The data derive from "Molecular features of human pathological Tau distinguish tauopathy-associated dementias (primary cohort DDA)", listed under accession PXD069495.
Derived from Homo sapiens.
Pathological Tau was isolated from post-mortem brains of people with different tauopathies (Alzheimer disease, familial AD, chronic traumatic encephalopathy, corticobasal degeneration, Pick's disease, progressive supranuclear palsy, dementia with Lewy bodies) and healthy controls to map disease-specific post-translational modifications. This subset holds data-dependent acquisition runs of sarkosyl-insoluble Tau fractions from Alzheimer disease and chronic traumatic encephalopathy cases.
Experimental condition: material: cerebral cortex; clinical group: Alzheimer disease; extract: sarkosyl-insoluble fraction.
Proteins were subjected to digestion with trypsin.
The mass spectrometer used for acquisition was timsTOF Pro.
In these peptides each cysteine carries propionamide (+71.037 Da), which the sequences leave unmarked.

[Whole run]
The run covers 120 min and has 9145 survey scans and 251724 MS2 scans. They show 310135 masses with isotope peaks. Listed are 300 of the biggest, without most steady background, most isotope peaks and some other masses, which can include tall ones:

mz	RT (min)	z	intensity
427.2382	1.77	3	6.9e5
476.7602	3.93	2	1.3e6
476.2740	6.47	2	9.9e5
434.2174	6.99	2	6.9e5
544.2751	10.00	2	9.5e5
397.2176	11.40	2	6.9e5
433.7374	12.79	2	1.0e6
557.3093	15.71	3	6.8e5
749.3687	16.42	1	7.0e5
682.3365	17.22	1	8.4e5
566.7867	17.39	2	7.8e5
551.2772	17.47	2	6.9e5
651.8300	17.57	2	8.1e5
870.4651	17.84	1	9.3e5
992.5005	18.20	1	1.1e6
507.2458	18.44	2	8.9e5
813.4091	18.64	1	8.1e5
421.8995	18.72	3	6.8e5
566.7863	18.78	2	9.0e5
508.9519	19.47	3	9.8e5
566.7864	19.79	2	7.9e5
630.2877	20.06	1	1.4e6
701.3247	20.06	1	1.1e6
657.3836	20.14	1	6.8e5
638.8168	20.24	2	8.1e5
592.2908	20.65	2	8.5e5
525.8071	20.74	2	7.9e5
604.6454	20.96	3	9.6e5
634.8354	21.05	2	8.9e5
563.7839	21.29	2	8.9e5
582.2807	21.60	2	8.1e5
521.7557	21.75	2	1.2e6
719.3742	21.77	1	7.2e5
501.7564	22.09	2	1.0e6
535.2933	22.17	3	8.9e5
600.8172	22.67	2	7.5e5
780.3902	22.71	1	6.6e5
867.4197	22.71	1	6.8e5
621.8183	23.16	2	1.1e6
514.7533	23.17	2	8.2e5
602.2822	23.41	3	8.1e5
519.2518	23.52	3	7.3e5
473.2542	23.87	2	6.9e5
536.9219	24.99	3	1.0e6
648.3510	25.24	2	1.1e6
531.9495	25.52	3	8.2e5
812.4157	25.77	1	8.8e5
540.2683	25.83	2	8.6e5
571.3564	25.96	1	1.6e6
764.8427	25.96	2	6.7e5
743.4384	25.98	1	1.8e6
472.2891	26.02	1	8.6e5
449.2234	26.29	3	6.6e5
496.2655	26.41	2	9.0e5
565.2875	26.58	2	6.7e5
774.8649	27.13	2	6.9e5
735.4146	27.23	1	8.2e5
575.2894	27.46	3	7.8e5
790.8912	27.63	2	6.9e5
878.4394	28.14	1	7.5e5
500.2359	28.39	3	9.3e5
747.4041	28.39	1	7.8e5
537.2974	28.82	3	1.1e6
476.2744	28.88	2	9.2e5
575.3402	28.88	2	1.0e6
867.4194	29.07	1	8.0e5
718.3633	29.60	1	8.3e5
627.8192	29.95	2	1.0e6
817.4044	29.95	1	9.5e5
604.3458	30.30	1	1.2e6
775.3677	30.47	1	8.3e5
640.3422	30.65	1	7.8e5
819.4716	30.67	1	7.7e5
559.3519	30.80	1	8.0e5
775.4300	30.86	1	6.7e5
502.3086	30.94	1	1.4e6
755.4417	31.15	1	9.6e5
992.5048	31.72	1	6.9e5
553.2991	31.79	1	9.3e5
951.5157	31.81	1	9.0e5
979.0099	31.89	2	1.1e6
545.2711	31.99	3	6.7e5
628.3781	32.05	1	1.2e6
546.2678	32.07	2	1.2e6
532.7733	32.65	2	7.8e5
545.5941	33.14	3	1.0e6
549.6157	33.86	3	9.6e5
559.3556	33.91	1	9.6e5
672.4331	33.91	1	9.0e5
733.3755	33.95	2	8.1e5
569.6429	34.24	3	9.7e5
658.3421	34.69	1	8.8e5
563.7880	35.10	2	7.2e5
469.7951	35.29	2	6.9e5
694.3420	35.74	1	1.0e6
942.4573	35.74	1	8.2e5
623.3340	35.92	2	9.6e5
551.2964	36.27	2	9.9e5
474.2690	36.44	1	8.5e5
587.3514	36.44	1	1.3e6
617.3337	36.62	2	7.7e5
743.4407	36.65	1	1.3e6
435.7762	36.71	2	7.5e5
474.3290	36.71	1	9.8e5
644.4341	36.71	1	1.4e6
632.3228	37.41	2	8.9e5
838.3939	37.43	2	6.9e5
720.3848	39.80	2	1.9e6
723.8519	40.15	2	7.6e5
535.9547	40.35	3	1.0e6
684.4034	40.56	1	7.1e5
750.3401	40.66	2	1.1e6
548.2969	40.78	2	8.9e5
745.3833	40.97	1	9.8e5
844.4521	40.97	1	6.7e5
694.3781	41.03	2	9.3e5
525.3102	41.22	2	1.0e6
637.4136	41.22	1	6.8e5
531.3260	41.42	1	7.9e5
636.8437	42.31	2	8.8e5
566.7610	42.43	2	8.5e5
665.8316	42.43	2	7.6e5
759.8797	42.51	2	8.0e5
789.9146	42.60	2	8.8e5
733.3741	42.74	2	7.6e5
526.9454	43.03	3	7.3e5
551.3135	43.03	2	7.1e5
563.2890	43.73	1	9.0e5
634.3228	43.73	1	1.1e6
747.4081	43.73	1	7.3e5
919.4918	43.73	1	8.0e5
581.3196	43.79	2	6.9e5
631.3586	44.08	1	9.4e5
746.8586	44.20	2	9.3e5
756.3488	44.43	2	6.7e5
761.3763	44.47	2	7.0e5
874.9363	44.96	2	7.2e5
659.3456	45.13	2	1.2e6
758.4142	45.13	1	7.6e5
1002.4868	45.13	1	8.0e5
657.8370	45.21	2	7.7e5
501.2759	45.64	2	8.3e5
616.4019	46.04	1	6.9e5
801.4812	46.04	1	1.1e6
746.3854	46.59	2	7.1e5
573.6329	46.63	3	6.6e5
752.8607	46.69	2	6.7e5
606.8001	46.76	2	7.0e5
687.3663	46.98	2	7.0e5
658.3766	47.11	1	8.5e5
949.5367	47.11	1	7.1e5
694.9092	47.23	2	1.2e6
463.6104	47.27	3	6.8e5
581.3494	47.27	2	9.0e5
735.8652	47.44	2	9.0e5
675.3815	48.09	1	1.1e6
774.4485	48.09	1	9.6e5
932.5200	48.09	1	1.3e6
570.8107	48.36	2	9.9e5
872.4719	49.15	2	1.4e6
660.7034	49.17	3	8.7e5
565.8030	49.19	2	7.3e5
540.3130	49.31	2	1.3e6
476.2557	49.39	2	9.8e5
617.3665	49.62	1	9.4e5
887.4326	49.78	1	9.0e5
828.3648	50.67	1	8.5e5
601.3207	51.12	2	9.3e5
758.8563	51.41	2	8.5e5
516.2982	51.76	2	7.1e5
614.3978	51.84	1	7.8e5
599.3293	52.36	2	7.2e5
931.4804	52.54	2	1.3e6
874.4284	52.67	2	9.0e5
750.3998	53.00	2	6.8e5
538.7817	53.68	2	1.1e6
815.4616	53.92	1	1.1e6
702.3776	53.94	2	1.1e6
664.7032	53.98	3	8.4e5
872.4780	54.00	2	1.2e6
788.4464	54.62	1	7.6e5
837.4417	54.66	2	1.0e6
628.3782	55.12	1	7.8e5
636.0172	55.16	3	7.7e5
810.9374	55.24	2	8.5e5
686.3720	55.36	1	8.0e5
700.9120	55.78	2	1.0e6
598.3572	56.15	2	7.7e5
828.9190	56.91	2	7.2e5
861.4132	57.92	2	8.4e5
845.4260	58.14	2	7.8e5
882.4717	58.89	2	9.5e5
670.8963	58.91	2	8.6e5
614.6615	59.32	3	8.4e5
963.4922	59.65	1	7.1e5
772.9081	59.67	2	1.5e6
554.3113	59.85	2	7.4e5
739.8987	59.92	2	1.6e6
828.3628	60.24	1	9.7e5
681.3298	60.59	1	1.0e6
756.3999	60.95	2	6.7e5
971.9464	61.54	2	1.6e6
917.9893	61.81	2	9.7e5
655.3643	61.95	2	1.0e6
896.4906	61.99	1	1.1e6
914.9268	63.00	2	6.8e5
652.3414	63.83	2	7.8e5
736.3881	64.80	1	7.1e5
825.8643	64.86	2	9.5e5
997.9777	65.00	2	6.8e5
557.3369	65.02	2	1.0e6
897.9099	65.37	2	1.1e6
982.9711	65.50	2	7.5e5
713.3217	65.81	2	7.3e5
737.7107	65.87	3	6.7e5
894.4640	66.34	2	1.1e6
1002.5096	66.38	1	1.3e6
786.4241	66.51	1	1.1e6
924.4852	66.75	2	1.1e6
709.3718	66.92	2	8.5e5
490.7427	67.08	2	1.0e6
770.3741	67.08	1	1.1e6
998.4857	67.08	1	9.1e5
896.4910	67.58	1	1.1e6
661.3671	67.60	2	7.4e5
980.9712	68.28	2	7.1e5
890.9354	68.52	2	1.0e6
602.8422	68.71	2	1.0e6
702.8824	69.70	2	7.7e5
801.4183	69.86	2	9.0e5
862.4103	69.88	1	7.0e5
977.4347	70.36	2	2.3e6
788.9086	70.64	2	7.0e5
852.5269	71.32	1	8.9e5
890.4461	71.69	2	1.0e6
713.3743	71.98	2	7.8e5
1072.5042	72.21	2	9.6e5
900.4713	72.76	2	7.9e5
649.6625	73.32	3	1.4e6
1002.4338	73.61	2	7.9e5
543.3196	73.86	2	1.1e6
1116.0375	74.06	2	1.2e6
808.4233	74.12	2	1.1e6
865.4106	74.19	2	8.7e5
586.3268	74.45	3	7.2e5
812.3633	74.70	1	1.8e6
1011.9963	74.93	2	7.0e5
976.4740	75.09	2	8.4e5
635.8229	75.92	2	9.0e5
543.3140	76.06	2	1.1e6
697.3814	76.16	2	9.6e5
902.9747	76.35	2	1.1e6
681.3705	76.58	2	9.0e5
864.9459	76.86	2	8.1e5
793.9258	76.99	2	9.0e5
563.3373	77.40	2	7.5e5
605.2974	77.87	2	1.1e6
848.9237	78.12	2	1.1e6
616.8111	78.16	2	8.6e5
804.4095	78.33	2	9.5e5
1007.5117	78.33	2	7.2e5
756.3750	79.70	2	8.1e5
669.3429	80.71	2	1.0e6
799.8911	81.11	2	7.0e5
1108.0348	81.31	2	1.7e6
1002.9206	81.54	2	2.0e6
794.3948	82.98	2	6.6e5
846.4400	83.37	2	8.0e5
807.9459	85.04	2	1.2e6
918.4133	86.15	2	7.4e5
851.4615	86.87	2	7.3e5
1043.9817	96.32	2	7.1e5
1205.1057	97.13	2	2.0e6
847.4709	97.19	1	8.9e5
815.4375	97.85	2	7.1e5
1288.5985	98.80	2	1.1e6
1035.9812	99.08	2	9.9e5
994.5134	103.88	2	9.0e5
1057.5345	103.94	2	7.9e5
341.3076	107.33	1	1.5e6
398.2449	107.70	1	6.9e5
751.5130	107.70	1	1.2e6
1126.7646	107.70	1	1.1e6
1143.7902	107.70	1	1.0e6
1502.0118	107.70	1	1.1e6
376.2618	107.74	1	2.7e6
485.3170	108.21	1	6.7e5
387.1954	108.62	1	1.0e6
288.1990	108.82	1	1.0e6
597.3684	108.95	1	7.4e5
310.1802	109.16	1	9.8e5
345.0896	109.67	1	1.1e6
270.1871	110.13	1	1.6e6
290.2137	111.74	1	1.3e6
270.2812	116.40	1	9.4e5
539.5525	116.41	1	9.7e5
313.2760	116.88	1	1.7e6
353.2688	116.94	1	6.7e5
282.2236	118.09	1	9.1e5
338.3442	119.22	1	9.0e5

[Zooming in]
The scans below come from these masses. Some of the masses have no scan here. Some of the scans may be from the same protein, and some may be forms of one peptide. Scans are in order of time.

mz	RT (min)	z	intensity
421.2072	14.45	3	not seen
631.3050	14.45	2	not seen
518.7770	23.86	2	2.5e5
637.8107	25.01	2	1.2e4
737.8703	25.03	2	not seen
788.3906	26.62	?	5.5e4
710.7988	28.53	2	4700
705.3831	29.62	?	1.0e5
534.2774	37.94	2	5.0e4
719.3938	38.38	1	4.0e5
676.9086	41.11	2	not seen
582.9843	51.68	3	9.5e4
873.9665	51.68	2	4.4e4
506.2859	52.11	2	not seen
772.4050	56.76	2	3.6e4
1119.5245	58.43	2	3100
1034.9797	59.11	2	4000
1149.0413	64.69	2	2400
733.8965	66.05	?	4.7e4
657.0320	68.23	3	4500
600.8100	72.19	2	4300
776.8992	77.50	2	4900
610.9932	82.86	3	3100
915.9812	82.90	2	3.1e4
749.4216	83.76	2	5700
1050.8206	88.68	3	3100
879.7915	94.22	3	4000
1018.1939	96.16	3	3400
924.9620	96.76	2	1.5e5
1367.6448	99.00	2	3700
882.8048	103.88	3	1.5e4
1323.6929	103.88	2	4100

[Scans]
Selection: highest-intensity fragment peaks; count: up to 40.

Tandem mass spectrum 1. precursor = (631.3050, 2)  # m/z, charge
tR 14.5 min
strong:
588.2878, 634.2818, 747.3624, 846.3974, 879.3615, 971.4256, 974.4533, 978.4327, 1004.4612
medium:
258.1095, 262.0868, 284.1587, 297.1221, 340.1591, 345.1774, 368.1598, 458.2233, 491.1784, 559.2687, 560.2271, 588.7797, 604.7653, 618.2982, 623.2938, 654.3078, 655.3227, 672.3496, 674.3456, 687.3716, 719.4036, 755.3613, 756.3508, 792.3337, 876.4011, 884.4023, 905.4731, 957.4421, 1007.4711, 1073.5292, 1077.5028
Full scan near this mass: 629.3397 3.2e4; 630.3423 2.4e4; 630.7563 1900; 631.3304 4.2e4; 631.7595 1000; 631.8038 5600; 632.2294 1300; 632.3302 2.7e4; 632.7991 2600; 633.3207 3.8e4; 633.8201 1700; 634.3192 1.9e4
Sequence: STVQCLTCHK
Match confidence: 99%
Also possible: none found
From: Ubiquitin carboxyl-terminal hydrolase 8 (USP8, P40818)
Annotation: 846.3974 y6, 974.4533 y7, 978.4327 b8, 559.2687 y4, 672.3496 y5, 458.2233 y3, 957.4421 y7-NH3, 1073.5292 y8, 655.3227 y5-NH3

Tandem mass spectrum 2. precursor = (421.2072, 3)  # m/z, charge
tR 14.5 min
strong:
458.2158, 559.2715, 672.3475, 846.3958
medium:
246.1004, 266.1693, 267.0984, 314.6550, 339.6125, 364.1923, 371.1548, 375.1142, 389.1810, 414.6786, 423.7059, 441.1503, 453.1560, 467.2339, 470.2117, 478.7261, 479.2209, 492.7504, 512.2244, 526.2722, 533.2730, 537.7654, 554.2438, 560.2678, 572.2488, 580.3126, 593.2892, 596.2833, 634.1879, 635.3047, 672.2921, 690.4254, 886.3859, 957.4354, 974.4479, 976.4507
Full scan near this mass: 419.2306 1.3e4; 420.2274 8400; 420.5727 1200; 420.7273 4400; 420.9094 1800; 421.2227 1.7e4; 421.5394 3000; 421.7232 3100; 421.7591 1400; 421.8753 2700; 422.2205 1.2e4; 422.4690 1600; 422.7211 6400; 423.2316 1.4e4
Same neutral mass as scan 1, in a different charge state and at about the same time. The peaks in common include scan 1's y3, y4, y5, y6 and y7.
Sequence: STVQCLTCHK
Match confidence: 99%
Also possible: none found
From: Ubiquitin carboxyl-terminal hydrolase 8 (USP8, P40818)
Annotation: 559.2715 y4, 672.3475 y5, 458.2158 y3, 846.3958 y6, 478.7261 y7-H2O^2, 974.4479 y7, 957.4354 y7-NH3, 479.2209 y7-NH3^2, 423.7059 y6^2, 572.2488 b5-H2O

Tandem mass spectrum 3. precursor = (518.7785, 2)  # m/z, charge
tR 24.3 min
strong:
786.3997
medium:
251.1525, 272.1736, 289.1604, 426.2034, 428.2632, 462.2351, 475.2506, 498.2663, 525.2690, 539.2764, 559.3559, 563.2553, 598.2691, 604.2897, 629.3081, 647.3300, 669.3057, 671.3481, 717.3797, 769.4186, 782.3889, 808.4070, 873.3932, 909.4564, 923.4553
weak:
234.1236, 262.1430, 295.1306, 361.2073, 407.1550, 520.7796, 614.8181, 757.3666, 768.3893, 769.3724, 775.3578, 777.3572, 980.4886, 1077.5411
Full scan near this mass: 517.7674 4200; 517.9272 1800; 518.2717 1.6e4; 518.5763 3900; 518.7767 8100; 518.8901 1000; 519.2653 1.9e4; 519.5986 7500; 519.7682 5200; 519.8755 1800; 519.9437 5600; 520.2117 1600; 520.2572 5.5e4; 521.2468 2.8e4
Sequence: IHS[-18.0106]LENVDK
Match confidence: 90%
Also possible: none found
From: Spectrin beta chain, non-erythrocytic 4 (SPTBN4, Q9H254)
Annotation: 786.3997 y7, 475.2506 y4, 462.2351 y8^2, 717.3797 y6, 923.4553 y8, 251.1525 b2, 873.3932 b8-NH3, 604.2897 y5, 262.1430 y2, 769.3724 y7-NH3, 361.2073 y3, 768.3893 y7-H2O

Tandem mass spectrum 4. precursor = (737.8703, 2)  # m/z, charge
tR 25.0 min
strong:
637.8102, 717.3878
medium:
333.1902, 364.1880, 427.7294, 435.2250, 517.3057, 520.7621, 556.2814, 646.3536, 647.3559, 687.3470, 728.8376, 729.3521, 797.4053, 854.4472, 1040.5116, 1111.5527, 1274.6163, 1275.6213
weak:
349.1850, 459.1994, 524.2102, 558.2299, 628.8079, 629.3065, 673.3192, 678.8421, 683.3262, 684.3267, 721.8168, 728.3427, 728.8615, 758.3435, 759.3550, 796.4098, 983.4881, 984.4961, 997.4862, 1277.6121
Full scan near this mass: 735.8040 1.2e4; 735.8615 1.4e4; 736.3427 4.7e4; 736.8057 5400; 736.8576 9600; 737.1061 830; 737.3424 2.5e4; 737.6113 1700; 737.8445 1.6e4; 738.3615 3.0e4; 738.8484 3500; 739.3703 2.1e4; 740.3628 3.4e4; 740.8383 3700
Sequence: TVYAGEHAEAIASR
Match confidence: 99%
Also possible: none found
From: Spectrin beta chain, non-erythrocytic 4 (SPTBN4, Q9H254)
Annotation: 637.8102 y12^2, 717.3878 y7, 1040.5116 y10, 854.4472 y8, 1111.5527 y11, 556.2814 y11^2, 1275.6213 y12 M+1, 427.7294 y8^2, 1274.6163 y12, 517.3057 y5, 729.3521 prec-NH3^2, 364.1880 b3, 520.7621 y10^2, 333.1902 y3, 687.3470 y13^2, 646.3536 y6, 435.2250 b4, 984.4961 y9 M+1, 983.4881 y9, 728.8615 prec-H2O^2, 629.3065 y12-NH3^2, 678.8421 y13-NH3^2, 628.8079 y12-H2O^2, 758.3435 b7

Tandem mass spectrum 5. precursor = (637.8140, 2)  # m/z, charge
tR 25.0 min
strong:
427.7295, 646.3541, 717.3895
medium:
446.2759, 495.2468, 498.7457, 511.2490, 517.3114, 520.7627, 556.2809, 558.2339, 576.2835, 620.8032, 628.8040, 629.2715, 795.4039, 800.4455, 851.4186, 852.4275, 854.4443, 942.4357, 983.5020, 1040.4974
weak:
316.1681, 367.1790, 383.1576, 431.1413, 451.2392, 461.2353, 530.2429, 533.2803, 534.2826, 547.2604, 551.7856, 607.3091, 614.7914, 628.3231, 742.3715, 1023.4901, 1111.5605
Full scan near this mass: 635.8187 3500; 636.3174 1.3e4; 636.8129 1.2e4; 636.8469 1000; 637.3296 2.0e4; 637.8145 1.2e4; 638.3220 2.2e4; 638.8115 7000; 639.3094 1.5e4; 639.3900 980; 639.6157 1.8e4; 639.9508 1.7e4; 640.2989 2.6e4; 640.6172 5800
Compared with scan 4, the neutral mass is about 200.11 Da lighter. Shared peaks include scan 4's y6, y7, y8, y8^2, y9, y10^2, y11 and y11^2. Shifted by that mass: that scan's b7 to 558.2339 (b5 here).
Sequence: YAGEHAEAIASR
Match confidence: 99%
Also possible: none found
From: Spectrin beta chain, non-erythrocytic 4 (SPTBN4, Q9H254)
Annotation: 646.3541 y6, 717.3895 y7, 427.7295 y8^2, 520.7627 y10^2, 854.4443 y8, 517.3114 y5, 556.2809 y11^2, 558.2339 b5, 629.2715 b6, 628.8040 prec-H2O^2, 983.5020 y9, 942.4357 b9, 446.2759 y4, 1111.5605 y11, 1023.4901 y10-NH3

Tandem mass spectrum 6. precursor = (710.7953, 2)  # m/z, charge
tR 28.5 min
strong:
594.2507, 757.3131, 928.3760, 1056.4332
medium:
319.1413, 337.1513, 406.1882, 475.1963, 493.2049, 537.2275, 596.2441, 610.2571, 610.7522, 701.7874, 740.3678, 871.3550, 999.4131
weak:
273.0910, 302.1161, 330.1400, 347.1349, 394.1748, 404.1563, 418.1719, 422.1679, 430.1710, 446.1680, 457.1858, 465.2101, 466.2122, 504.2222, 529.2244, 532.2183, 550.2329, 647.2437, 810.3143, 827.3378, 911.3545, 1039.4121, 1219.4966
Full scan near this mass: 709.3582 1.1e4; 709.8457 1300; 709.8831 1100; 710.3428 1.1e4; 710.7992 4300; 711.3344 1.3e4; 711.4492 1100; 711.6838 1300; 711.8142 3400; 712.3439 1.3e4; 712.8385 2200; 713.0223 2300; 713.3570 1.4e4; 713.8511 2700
Sequence: GGSYGAGNYGMCGR
Match confidence: 99%
Also possible: none found
From: Methylcrotonoyl-CoA carboxylase beta chain, mitochondrial (MCCC2, Q9HCC0)
Annotation: 928.3760 y8, 1056.4332 y10, 594.2507 y5, 757.3131 y6, 999.4131 y9, 406.1882 y3, 871.3550 y7, 701.7874 prec-H2O^2, 537.2275 y4, 493.2049 b6, 475.1963 b6-H2O, 610.2571 y11^2, 532.2183 b7-H2O, 550.2329 b7, 1219.4966 y11, 347.1349 b4-H2O, 394.1748 a5, 404.1563 b5-H2O, 827.3378 b9, 1039.4121 y10-NH3, 810.3143 b9-NH3, 647.2437 b8-NH3, 911.3545 y8-NH3, 465.2101 a6, 422.1679 b5

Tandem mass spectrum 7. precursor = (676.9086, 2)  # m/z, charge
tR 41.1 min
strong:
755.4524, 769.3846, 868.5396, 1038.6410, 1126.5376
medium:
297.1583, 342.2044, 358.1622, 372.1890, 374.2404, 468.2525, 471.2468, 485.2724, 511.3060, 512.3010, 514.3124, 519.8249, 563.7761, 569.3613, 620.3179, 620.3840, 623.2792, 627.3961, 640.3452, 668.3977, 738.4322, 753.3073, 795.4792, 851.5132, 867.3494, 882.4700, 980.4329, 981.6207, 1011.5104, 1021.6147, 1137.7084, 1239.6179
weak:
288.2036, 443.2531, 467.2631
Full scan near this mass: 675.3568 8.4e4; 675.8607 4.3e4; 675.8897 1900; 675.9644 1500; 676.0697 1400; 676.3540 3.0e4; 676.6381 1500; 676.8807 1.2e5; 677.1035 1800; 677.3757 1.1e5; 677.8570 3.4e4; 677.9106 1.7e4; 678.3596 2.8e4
Sequence: NLSGLVPIRDLR
Match confidence: 90%
Also possible: none found
From: Isoform 4 of Inositol polyphosphate-4-phosphatase type I A (INPP4A, Q96PE3-4)
Annotation: 1038.6410 y9, 868.5396 y7, 981.6207 y8, 372.1890 b4, 297.1583 b3-H2O, 668.3977 prec-NH3^2, 519.8249 y9^2, 1021.6147 y9-NH3, 485.2724 b5, 851.5132 y7-NH3, 288.2036 y2, 467.2631 b5-H2O
Likely interfering peptide: ILDEIEEHNIK, charge 2, m/z 676.86; its peaks: 342.2044 b3, 374.2404 y3, 471.2468 b4, 640.3452 y5, 769.3846 y6, 882.4700 y7, 1011.5104 y8, 1126.5376 y9, 1239.6179 y10

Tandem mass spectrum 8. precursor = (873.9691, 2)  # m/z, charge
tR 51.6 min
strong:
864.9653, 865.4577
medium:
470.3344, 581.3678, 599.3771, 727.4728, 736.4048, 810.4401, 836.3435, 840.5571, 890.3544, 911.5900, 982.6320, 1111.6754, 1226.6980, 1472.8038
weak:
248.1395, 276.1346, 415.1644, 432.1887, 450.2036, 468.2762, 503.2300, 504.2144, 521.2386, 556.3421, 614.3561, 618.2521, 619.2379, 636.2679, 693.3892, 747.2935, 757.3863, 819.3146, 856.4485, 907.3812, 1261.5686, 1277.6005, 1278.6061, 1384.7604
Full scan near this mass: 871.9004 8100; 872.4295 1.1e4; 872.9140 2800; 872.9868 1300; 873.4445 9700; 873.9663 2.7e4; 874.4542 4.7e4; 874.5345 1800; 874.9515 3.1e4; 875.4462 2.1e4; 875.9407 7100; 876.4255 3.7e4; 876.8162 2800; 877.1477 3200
Sequence: QFSSADEAALKEPIIK
Match confidence: 99%
Also possible: none found
From: Methylcrotonoyl-CoA carboxylase beta chain, mitochondrial (MCCC2, Q9HCC0)
Annotation: 865.4577 prec-NH3^2, 864.9653 prec-H2O^2, 470.3344 y4, 599.3771 y5, 911.5900 y8, 736.4048 y14^2, 727.4728 y6, 840.5571 y7, 982.6320 y9, 1226.6980 y11, 581.3678 y5-H2O, 836.3435 b8, 890.3544 b9-NH3, 1111.6754 y10, 618.2521 b6-H2O, 619.2379 b6-NH3, 276.1346 b2, 1278.6061 b12 M+1, 432.1887 b4-H2O, 556.3421 y10^2, 1384.7604 y13, 819.3146 b8-NH3, 504.2144 b5-NH3, 503.2300 b5-H2O, 521.2386 b5, 907.3812 b9, 1277.6005 b12, 747.2935 b7-H2O, 248.1395 a2, 636.2679 b6, 450.2036 b4

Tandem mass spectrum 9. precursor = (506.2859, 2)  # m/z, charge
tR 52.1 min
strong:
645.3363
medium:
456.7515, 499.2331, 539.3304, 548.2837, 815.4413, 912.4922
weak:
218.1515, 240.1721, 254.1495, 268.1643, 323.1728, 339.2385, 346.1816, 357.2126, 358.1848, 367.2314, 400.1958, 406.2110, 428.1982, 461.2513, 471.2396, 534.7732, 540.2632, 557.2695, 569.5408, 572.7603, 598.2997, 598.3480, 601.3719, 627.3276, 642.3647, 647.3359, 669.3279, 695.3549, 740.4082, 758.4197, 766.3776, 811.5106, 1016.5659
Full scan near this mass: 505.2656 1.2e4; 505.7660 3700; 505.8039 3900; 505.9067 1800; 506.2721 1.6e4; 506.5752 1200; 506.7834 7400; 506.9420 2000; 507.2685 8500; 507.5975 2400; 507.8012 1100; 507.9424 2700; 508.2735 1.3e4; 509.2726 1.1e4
Sequence: VPGLPSGWAK
Match confidence: 99%
Also possible: none found
From: Ubiquitin carboxyl-terminal hydrolase 8 (USP8, P40818)
Annotation: 645.3363 y6, 815.4413 y8, 456.7515 y9^2, 912.4922 y9, 499.2331 internal-PSGWA, 548.2837 y5, 758.4197 y7, 627.3276 y6-H2O, 268.1643 internal-PGL, 339.2385 a4, 461.2513 y4, 323.1728 y6^2, 367.2314 b4, 740.4082 y7-H2O, 254.1495 b3, 218.1515 y2

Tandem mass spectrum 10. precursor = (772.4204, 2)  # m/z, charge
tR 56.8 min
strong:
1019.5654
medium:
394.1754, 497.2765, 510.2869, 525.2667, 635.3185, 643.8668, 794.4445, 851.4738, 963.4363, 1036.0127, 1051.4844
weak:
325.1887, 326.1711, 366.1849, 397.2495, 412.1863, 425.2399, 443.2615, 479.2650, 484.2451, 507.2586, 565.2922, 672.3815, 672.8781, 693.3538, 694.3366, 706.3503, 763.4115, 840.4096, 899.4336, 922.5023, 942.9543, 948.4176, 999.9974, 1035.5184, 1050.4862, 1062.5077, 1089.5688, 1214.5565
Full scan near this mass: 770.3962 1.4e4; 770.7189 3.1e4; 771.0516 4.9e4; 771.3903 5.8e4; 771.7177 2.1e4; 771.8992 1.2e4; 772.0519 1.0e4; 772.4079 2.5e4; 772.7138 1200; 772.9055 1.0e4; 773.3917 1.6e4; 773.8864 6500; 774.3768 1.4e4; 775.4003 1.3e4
Sequence: EAGPGLPAGPSLPQPR
Match confidence: 99%
Also possible: none found
From: Spectrin beta chain, non-erythrocytic 4 (SPTBN4, Q9H254)
Annotation: 1019.5654 y10, 497.2765 y4, 525.2667 b6, 394.1754 b5-H2O, 510.2869 y10^2, 851.4738 y8, 643.8668 y13^2, 794.4445 y7, 507.2586 b6-H2O, 672.8781 y14^2 M+1, 325.1887 internal-GPGL, 412.1863 b5, 922.5023 y9, 672.3815 y14^2, 763.4115 prec-H2O^2, 693.3538 b8

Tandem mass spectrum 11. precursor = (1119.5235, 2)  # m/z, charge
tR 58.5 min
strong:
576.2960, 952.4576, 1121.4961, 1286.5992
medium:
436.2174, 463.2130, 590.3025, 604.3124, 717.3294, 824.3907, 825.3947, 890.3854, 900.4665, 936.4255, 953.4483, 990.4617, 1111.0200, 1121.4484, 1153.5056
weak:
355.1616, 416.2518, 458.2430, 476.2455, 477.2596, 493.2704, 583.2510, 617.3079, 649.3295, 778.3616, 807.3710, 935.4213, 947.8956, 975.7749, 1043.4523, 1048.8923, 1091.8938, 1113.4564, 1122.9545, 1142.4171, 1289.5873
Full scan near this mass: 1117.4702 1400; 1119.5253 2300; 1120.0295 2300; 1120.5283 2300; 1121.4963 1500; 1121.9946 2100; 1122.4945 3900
Sequence: FSQLQGYQPCDPQVICNR
Match confidence: 90%
Also possible: none found
From: Spectrin beta chain, non-erythrocytic 4 (SPTBN4, Q9H254)
Annotation: 1286.5992 y10, 576.2960 y4, 952.4576 b8, 604.3124 b5, 463.2130 y3, 900.4665 y7, 1111.0200 prec-NH3^2, 824.3907 b7, 935.4213 b8-NH3, 476.2455 b4, 458.2430 b4-H2O, 807.3710 b7-NH3

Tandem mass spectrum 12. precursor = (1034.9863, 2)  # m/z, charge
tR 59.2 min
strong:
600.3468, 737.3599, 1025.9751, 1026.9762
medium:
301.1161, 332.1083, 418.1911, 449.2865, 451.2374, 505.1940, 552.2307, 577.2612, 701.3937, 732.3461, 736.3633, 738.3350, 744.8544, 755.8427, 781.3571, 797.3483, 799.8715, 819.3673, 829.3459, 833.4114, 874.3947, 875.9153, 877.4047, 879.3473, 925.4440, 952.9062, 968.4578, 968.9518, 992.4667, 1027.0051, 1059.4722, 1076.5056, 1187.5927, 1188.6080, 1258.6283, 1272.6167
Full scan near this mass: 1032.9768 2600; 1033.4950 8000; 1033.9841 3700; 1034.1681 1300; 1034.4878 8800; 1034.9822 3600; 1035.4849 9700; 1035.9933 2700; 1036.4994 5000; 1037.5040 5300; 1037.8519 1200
Sequence: QTESSFMAGDINSTPTLNR
Match confidence: 60%
Also possible: none found
From: Adhesion G protein-coupled receptor L1 (ADGRL1, O94910), if the peptide is right
Annotation: 600.3468 y5, 1025.9751 prec-H2O^2, 1258.6283 y12, 701.3937 y6, 1187.5927 y11

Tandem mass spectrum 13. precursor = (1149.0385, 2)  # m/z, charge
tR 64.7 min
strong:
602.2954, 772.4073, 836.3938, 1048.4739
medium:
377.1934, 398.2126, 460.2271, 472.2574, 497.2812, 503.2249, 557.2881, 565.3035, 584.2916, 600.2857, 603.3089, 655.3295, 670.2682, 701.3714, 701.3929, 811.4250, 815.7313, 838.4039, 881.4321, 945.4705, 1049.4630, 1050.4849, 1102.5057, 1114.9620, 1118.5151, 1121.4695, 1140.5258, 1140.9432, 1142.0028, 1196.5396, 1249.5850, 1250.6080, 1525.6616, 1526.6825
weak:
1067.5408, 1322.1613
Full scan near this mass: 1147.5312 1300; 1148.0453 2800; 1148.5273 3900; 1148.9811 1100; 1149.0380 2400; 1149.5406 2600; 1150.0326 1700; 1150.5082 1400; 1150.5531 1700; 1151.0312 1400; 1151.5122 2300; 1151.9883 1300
Sequence: TQCVVVAGSDAFPDPCPGTYK
Match confidence: 90%
Also possible: none found
From: Adhesion G protein-coupled receptor L1 (ADGRL1, O94910)
Annotation: 1048.4739 y9, 836.3938 y7, 772.4073 b7, 602.2954 b5, 565.3035 y5, 701.3714 b6, 503.2249 b4, 1249.5850 b12, 1102.5057 b11, 584.2916 b5-H2O, 1525.6616 y14, 472.2574 internal-CVVV, 1140.5258 prec-NH3^2, 811.4250 b8-H2O

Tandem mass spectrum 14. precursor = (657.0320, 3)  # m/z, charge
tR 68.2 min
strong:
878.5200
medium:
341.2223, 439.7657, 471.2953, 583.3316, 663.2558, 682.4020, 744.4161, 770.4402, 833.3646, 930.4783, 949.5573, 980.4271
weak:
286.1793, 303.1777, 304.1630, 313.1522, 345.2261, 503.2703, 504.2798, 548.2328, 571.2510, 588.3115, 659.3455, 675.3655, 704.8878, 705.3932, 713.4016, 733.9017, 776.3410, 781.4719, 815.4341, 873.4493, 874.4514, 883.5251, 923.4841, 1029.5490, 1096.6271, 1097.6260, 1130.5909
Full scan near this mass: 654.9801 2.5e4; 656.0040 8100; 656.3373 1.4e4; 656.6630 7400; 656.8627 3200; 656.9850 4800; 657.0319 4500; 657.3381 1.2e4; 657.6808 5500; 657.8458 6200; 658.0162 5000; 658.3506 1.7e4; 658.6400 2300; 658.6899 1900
Sequence: VQLYGPTNFAPVVTHVAR
Match confidence: 99%
Also possible: none found
From: Copine-5 (CPNE5, Q9HCH3)
Annotation: 878.5200 y8, 949.5573 y9, 682.4020 y6, 583.3316 y5, 341.2223 b3, 439.7657 y8^2, 1097.6260 y10 M+1, 1096.6271 y10, 873.4493 b8, 781.4719 y7, 705.3932 y13^2 M+1, 313.1522 internal-PTN, 704.8878 y13^2, 345.2261 y3, 504.2798 b4

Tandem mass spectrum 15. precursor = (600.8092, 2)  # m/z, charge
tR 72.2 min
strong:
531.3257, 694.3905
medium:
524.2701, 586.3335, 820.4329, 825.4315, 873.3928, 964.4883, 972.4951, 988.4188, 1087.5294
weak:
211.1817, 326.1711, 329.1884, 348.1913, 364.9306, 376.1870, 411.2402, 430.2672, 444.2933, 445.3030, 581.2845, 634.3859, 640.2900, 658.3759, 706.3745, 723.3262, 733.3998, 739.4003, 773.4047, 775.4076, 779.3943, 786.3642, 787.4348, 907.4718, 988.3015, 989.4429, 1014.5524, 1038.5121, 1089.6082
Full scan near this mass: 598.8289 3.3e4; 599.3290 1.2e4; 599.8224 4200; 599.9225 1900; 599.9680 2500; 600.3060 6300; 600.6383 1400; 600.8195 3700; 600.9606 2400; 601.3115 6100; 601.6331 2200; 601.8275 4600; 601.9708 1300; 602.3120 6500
Sequence: IDFMYSGVLR
Match confidence: 99%
Also possible: none found
From: Zinc finger and BTB domain-containing protein 20 (ZBTB20, Q9HC78)
Annotation: 694.3905 y6, 531.3257 y5, 825.4315 y7, 972.4951 y8, 1087.5294 y9, 444.2933 y4, 376.1870 b3, 348.1913 a3

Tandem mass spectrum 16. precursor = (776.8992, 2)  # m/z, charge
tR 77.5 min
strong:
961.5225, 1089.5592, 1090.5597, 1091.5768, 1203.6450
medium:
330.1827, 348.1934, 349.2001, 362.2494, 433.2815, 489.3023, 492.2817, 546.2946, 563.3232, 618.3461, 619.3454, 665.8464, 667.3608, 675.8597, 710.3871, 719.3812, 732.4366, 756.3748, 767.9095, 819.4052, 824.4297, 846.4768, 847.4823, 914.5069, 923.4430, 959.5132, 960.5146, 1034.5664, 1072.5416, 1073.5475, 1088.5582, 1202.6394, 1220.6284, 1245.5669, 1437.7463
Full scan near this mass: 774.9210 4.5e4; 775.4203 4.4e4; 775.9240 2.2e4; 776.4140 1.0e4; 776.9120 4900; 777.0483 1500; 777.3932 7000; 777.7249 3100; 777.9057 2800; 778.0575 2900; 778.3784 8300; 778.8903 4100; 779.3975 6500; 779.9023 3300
Sequence: GFQEGPLNFAPTFK
Match confidence: 99%
Also possible: none found
From: Phosphatidylinositol 4,5-bisphosphate 5-phosphatase A (INPP5J, Q15735)
Annotation: 492.2817 y4, 1034.5664 y9, 563.3232 y5, 710.3871 y6, 824.4297 y7, 665.8464 y12-H2O^2, 1220.6284 y11, 546.2946 y10^2

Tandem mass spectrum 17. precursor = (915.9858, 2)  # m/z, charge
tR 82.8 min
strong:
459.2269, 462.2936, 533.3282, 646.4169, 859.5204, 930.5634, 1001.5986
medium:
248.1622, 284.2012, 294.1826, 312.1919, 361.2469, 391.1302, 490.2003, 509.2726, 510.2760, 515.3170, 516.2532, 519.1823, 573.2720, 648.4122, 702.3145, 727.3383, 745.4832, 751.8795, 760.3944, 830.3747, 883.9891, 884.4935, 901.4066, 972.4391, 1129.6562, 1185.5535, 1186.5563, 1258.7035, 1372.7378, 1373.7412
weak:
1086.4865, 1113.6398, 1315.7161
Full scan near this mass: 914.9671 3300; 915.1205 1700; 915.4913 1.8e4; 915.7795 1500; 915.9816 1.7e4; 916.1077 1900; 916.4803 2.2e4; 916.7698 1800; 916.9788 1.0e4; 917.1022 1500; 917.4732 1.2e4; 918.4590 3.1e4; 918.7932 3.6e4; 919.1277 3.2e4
Sequence: [+27.9949]-ISVMGGEQAANVLATITK
Match confidence: 80%
Also possible: IS[+27.9949]VMGGEQAANVLATITK (confidence 5%)
From: Methylcrotonoyl-CoA carboxylase beta chain, mitochondrial (MCCC2, Q9HCC0)
Annotation for the leading candidate: 930.5634 y9, 1001.5986 y10, 646.4169 y6, 462.2936 y4, 459.2269 b4, 533.3282 y5, 859.5204 y8, 1129.6562 y11, 1373.7412 y14 M+1, 573.2720 b6, 745.4832 y7, 901.4066 b9, 702.3145 b7, 1372.7378 y14, 830.3747 b8, 361.2469 y3, 1258.7035 y12, 1186.5563 b12 M+1, 1185.5535 b12, 248.1622 y2, 516.2532 b5, 972.4391 b10, 515.3170 y5-H2O, 1086.4865 b11, 1315.7161 y13

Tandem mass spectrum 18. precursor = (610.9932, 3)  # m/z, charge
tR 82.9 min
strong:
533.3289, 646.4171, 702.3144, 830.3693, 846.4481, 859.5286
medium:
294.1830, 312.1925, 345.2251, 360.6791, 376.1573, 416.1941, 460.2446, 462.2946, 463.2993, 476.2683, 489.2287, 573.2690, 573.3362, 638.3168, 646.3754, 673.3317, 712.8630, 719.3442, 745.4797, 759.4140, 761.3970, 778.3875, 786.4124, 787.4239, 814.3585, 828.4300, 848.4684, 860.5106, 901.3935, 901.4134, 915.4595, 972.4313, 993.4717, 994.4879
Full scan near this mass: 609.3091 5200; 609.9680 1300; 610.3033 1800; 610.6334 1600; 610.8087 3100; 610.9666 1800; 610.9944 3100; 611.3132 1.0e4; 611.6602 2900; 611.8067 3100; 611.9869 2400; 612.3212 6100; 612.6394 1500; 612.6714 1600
Sequence: [+27.9949]-ISVMGGEQAANVLATITK
Match confidence: 80%
Also possible: IS[+27.9949]VMGGEQAANVLATITK (confidence 5%)
From: Methylcrotonoyl-CoA carboxylase beta chain, mitochondrial (MCCC2, Q9HCC0)
Annotation for the leading candidate: 646.4171 y6, 533.3289 y5, 830.3693 b8, 859.5286 y8, 702.3144 b7, 745.4797 y7, 573.2690 b6, 972.4313 b10, 462.2946 y4, 901.4134 b9

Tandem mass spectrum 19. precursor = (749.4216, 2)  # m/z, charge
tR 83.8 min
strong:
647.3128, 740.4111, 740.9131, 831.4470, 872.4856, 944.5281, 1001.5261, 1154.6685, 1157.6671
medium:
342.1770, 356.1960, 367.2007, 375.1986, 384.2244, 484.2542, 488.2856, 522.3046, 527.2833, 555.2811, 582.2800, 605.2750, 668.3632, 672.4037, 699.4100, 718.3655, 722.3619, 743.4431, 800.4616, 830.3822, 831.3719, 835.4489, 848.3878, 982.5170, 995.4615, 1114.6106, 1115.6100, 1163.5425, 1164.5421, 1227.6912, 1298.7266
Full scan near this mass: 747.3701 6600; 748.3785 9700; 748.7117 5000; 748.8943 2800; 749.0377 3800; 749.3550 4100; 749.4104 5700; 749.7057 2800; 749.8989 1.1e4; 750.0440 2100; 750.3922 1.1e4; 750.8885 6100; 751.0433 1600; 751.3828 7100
Sequence: QAALLEEAALLAER
Match confidence: 99%
Also possible: none found
From: Spectrin beta chain, non-erythrocytic 4 (SPTBN4, Q9H254)
Annotation: 1001.5261 y9, 872.4856 y8, 740.9131 prec-H2O^2 M+1, 740.4111 prec-H2O^2, 743.4431 y7, 1115.6100 y10 M+1, 672.4037 y6, 1114.6106 y10, 384.2244 b4, 367.2007 b4-NH3, 488.2856 y4, 375.1986 y3, 1298.7266 y12, 1227.6912 y11
Likely interfering peptide: NIQQYNSFVSLSV, charge 2, m/z 749.89; its peaks: 356.1960 b3, 484.2542 b4, 647.3128 b5, 848.3878 b7, 995.4615 b8

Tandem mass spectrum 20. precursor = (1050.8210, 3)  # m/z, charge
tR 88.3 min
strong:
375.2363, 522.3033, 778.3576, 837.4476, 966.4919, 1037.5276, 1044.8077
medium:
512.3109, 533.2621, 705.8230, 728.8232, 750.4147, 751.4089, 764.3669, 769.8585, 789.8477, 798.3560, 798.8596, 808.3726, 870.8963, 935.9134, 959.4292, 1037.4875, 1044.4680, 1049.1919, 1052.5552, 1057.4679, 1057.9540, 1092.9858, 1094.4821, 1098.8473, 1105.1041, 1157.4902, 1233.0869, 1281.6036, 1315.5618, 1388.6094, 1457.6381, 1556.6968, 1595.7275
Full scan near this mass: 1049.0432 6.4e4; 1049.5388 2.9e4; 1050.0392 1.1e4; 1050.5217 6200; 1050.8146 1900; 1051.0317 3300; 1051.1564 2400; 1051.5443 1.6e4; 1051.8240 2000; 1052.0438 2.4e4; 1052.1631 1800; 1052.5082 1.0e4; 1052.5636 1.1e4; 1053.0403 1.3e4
Sequence: ALVLDCHYPEDEVGQEDEAESDIFSIR
Match confidence: 90%
Also possible: none found
From: Complement component 1 Q subcomponent-binding protein, mitochondrial (C1QBP, Q07021)
Annotation: 966.4919 y8, 837.4476 y7, 1037.5276 y9, 1044.8077 prec-H2O^3, 778.3576 b13^2, 375.2363 y3, 522.3033 y4, 728.8232 b12^2, 1281.6036 y11, 1092.9858 b19^2, 750.4147 y6, 1057.4679 b18^2, 769.8585 y13^2, 789.8477 y14-NH3^2, 1595.7275 y14, 1157.4902 b20^2, 705.8230 y12^2, 798.3560 y14^2, 512.3109 b5, 870.8963 b15^2, 1388.6094 b24^2, 533.2621 b9-H2O^2

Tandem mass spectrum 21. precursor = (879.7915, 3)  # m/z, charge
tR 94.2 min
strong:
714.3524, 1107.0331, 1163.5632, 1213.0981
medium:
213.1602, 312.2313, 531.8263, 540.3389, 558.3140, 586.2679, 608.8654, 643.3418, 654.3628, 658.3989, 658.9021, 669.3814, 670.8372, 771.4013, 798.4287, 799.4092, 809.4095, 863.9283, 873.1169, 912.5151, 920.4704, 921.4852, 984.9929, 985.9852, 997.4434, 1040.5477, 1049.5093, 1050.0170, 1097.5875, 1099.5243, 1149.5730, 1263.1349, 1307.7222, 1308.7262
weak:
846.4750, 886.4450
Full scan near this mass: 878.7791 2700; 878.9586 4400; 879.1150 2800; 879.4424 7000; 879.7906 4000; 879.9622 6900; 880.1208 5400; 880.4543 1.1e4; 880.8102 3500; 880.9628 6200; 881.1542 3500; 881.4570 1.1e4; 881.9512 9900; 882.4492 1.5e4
Sequence: LVVLDEELEGISPDELKDELPER
Match confidence: 99%
Also possible: none found
From: Glia maturation factor beta (GMFB, P60983)
Annotation: 714.3524 y12^2, 1107.0331 y19^2, 1163.5632 y20^2, 1213.0981 y21^2, 799.4092 y14^2, 863.9283 y15^2, 1050.0170 y18^2 M+1, 670.8372 y11^2, 920.4704 y16^2, 798.4287 b7, 312.2313 b3, 1049.5093 y18^2, 213.1602 b2, 540.3389 b5, 643.3418 y5, 669.3814 b6, 1040.5477 b9, 1097.5875 b10, 984.9929 y17^2

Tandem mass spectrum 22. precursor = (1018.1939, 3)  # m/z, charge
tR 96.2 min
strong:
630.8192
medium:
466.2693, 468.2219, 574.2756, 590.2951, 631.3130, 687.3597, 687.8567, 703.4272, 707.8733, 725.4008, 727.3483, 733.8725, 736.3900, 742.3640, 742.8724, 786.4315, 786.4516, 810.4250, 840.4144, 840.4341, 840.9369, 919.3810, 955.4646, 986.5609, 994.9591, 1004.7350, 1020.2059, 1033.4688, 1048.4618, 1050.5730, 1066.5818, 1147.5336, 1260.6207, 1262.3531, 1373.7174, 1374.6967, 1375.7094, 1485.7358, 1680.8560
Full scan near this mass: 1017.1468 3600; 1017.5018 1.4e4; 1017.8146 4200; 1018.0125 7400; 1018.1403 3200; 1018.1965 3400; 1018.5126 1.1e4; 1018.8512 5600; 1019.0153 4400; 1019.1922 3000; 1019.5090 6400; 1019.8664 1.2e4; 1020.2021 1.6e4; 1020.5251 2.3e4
Sequence: NHSEPQAGVNLLLSSLIPEWQSCFRR
Match confidence: 60%
Also possible: none found
From: Isoform 2 of Zinc finger and SCAN domain-containing protein 12 (ZSCAN12, O43309-2), if the peptide is right
Annotation: 630.8192 b12^2, 1260.6207 b12, 687.8567 b13^2 M+1, 574.2756 b11^2, 1373.7174 b13, 687.3597 b13^2, 1147.5336 b11, 840.4144 y13^2

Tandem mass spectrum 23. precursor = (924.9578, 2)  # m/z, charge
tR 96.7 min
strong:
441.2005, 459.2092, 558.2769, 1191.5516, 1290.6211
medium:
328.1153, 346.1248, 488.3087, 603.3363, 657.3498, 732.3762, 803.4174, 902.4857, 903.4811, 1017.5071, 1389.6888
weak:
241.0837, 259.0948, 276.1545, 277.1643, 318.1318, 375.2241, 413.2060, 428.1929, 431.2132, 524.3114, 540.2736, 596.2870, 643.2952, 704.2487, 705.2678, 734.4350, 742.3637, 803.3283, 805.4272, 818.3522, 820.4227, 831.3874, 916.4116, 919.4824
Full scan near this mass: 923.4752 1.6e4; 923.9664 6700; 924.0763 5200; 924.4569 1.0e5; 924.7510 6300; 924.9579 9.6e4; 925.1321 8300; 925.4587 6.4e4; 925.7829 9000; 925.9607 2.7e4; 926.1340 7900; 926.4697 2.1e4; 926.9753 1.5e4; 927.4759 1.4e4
Sequence: [+43.0058]-SESLVVCDVAEDLVEK
Match confidence: 50%
Also possible: none found
From: Glia maturation factor beta (GMFB, P60983), if the peptide is right
Annotation: 1290.6211 y11, 1191.5516 y10, 803.4174 y7, 1017.5071 y9, 732.3762 y6, 1389.6888 y12, 603.3363 y5, 902.4857 y8, 488.3087 y4, 375.2241 y3, 596.2870 y10^2, 276.1545 y2

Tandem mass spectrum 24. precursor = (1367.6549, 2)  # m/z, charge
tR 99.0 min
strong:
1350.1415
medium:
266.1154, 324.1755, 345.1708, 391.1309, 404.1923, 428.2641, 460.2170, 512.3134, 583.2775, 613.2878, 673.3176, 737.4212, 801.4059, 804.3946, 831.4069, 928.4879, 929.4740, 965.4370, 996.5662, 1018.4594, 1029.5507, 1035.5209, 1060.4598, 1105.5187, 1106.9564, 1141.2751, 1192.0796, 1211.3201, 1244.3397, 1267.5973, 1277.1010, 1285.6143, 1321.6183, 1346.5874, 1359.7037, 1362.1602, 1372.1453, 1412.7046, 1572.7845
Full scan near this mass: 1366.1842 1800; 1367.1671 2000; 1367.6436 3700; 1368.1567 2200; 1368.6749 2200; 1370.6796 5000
Sequence: CESLVDIYSQLQQEVGAAGGELEPK
Match confidence: 60%
Also possible: none found
From: Signal transducer and activator of transcription 6 (STAT6, P42226), if the peptide is right
Annotation: 928.4879 y10, 831.4069 b7, 391.1309 b3, 1412.7046 y14, 1267.5973 y13-NH3

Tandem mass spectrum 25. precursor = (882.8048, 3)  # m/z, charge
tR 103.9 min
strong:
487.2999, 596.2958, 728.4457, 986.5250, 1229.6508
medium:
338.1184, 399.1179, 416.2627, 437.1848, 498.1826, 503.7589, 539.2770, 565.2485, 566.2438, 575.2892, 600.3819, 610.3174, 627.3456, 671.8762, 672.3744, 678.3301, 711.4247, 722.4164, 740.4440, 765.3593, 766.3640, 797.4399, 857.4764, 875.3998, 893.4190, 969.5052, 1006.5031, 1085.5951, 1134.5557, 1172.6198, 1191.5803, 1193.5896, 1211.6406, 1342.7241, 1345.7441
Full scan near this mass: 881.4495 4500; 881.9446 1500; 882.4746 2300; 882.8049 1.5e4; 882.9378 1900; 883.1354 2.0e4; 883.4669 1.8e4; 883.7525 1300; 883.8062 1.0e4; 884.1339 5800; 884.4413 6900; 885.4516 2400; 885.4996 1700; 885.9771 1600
Sequence: YCVQLSQIQGLIGSVEEQLAQLR
Match confidence: 99%
Also possible: none found
From: Keratin, type I cytoskeletal 17 (KRT17, Q04695) (or a close relative), a common contaminant
Annotation: 986.5250 y8, 487.2999 y4, 1229.6508 y11, 728.4457 y6, 1006.5031 b8, 857.4764 y7, 1342.7241 y12, 678.3301 b5, 600.3819 y5, 893.4190 b7, 416.2627 y3, 338.1184 b2, 1085.5951 y9, 1191.5803 b10, 1172.6198 y10, 565.2485 b4, 1134.5557 b9, 437.1848 b3, 765.3593 b6, 969.5052 y8-NH3, 1211.6406 y11-H2O, 875.3998 b7-H2O, 671.8762 y12^2, 711.4247 y6-NH3

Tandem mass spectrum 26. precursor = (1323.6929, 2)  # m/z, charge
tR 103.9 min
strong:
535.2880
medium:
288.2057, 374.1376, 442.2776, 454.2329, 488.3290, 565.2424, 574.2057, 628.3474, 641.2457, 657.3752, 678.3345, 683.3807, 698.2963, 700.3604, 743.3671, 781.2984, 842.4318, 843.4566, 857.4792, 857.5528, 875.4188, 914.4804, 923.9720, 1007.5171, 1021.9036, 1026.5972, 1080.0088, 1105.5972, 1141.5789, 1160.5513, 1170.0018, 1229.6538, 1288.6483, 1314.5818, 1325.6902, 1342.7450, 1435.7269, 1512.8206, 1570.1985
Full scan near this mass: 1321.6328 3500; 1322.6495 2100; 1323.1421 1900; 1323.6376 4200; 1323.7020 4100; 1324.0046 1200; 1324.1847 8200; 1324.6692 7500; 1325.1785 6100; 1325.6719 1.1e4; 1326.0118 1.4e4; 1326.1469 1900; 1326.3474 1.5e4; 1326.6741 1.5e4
Same neutral mass as scan 25, in a different charge state and at about the same time. The peaks in common include that scan's b4, b5, y7, y11 and y12.
Sequence: YCVQLSQIQGLIGSVEEQLAQLR
Match confidence: 90%
Also possible: none found
From: Keratin, type I cytoskeletal 17 (KRT17, Q04695) (or a close relative), a common contaminant
Annotation: 1229.6538 y11, 288.2057 y2, 678.3345 b5, 565.2424 b4, 875.4188 b7-H2O, 1342.7450 y12, 1325.6902 y12-NH3, 1105.5972 y20^2, 857.4792 y7, 1512.8206 y14

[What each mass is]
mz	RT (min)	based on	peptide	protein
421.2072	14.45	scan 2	STVQCLTCHK	USP8
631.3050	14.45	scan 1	STVQCLTCHK	USP8
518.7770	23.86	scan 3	IHS[-18.0106]LENVDK	SPTBN4
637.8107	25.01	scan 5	YAGEHAEAIASR	SPTBN4
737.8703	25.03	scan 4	TVYAGEHAEAIASR	SPTBN4
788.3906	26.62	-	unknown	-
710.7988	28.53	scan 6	GGSYGAGNYGMCGR	MCCC2
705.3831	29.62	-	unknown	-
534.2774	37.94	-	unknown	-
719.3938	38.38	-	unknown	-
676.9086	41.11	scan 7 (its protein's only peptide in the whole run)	NLSGLVPIRDLR	INPP4A (rests on one peptide)
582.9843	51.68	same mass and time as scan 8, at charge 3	QFSSADEAALKEPIIK	MCCC2
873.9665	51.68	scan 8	QFSSADEAALKEPIIK	MCCC2
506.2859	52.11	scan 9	VPGLPSGWAK	USP8
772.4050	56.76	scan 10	EAGPGLPAGPSLPQPR	SPTBN4
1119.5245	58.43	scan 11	FSQLQGYQPCDPQVICNR	SPTBN4
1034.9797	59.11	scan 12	QTESSFMAGDINSTPTLNR (uncertain)	ADGRL1, if the peptide is right
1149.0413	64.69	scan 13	TQCVVVAGSDAFPDPCPGTYK	ADGRL1
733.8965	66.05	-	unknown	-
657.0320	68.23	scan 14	VQLYGPTNFAPVVTHVAR	CPNE5
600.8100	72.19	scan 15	IDFMYSGVLR	ZBTB20
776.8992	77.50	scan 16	GFQEGPLNFAPTFK	INPP5J
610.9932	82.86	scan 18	[+27.9949]-ISVMGGEQAANVLATITK (site uncertain)	MCCC2
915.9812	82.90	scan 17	[+27.9949]-ISVMGGEQAANVLATITK (site uncertain)	MCCC2
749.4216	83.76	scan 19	QAALLEEAALLAER	SPTBN4
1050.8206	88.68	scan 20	ALVLDCHYPEDEVGQEDEAESDIFSIR	C1QBP
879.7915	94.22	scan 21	LVVLDEELEGISPDELKDELPER	GMFB
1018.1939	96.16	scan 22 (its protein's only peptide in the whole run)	NHSEPQAGVNLLLSSLIPEWQSCFRR (uncertain)	ZSCAN12, if the peptide is right (rests on one peptide)
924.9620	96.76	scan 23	[+43.0058]-SESLVVCDVAEDLVEK (uncertain)	GMFB, if the peptide is right
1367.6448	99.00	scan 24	CESLVDIYSQLQQEVGAAGGELEPK (uncertain)	STAT6, if the peptide is right
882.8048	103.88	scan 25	YCVQLSQIQGLIGSVEEQLAQLR	KRT17 (or a close relative), a contaminant
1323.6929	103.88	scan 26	YCVQLSQIQGLIGSVEEQLAQLR	KRT17 (or a close relative), a contaminant

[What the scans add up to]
- Scans 1, 2 and 9: 2 peptides of Ubiquitin carboxyl-terminal hydrolase 8 (USP8, P40818). These scans cover residues 648-657 and 932-941 of its 1118 residues.
- Scans 3, 4, 5, 10, 11 and 19: 6 peptides of Spectrin beta chain, non-erythrocytic 4 (SPTBN4, Q9H254). These scans cover residues 117-125, 601-618, 1038-1051, 1903-1916 and 2334-2349 of its 2564 residues.
- Scans 6, 8, 17 and 18: 3 peptides of Methylcrotonoyl-CoA carboxylase beta chain, mitochondrial (MCCC2, Q9HCC0). These scans cover residues 442-455, 470-487 and 496-511 of its 563 residues.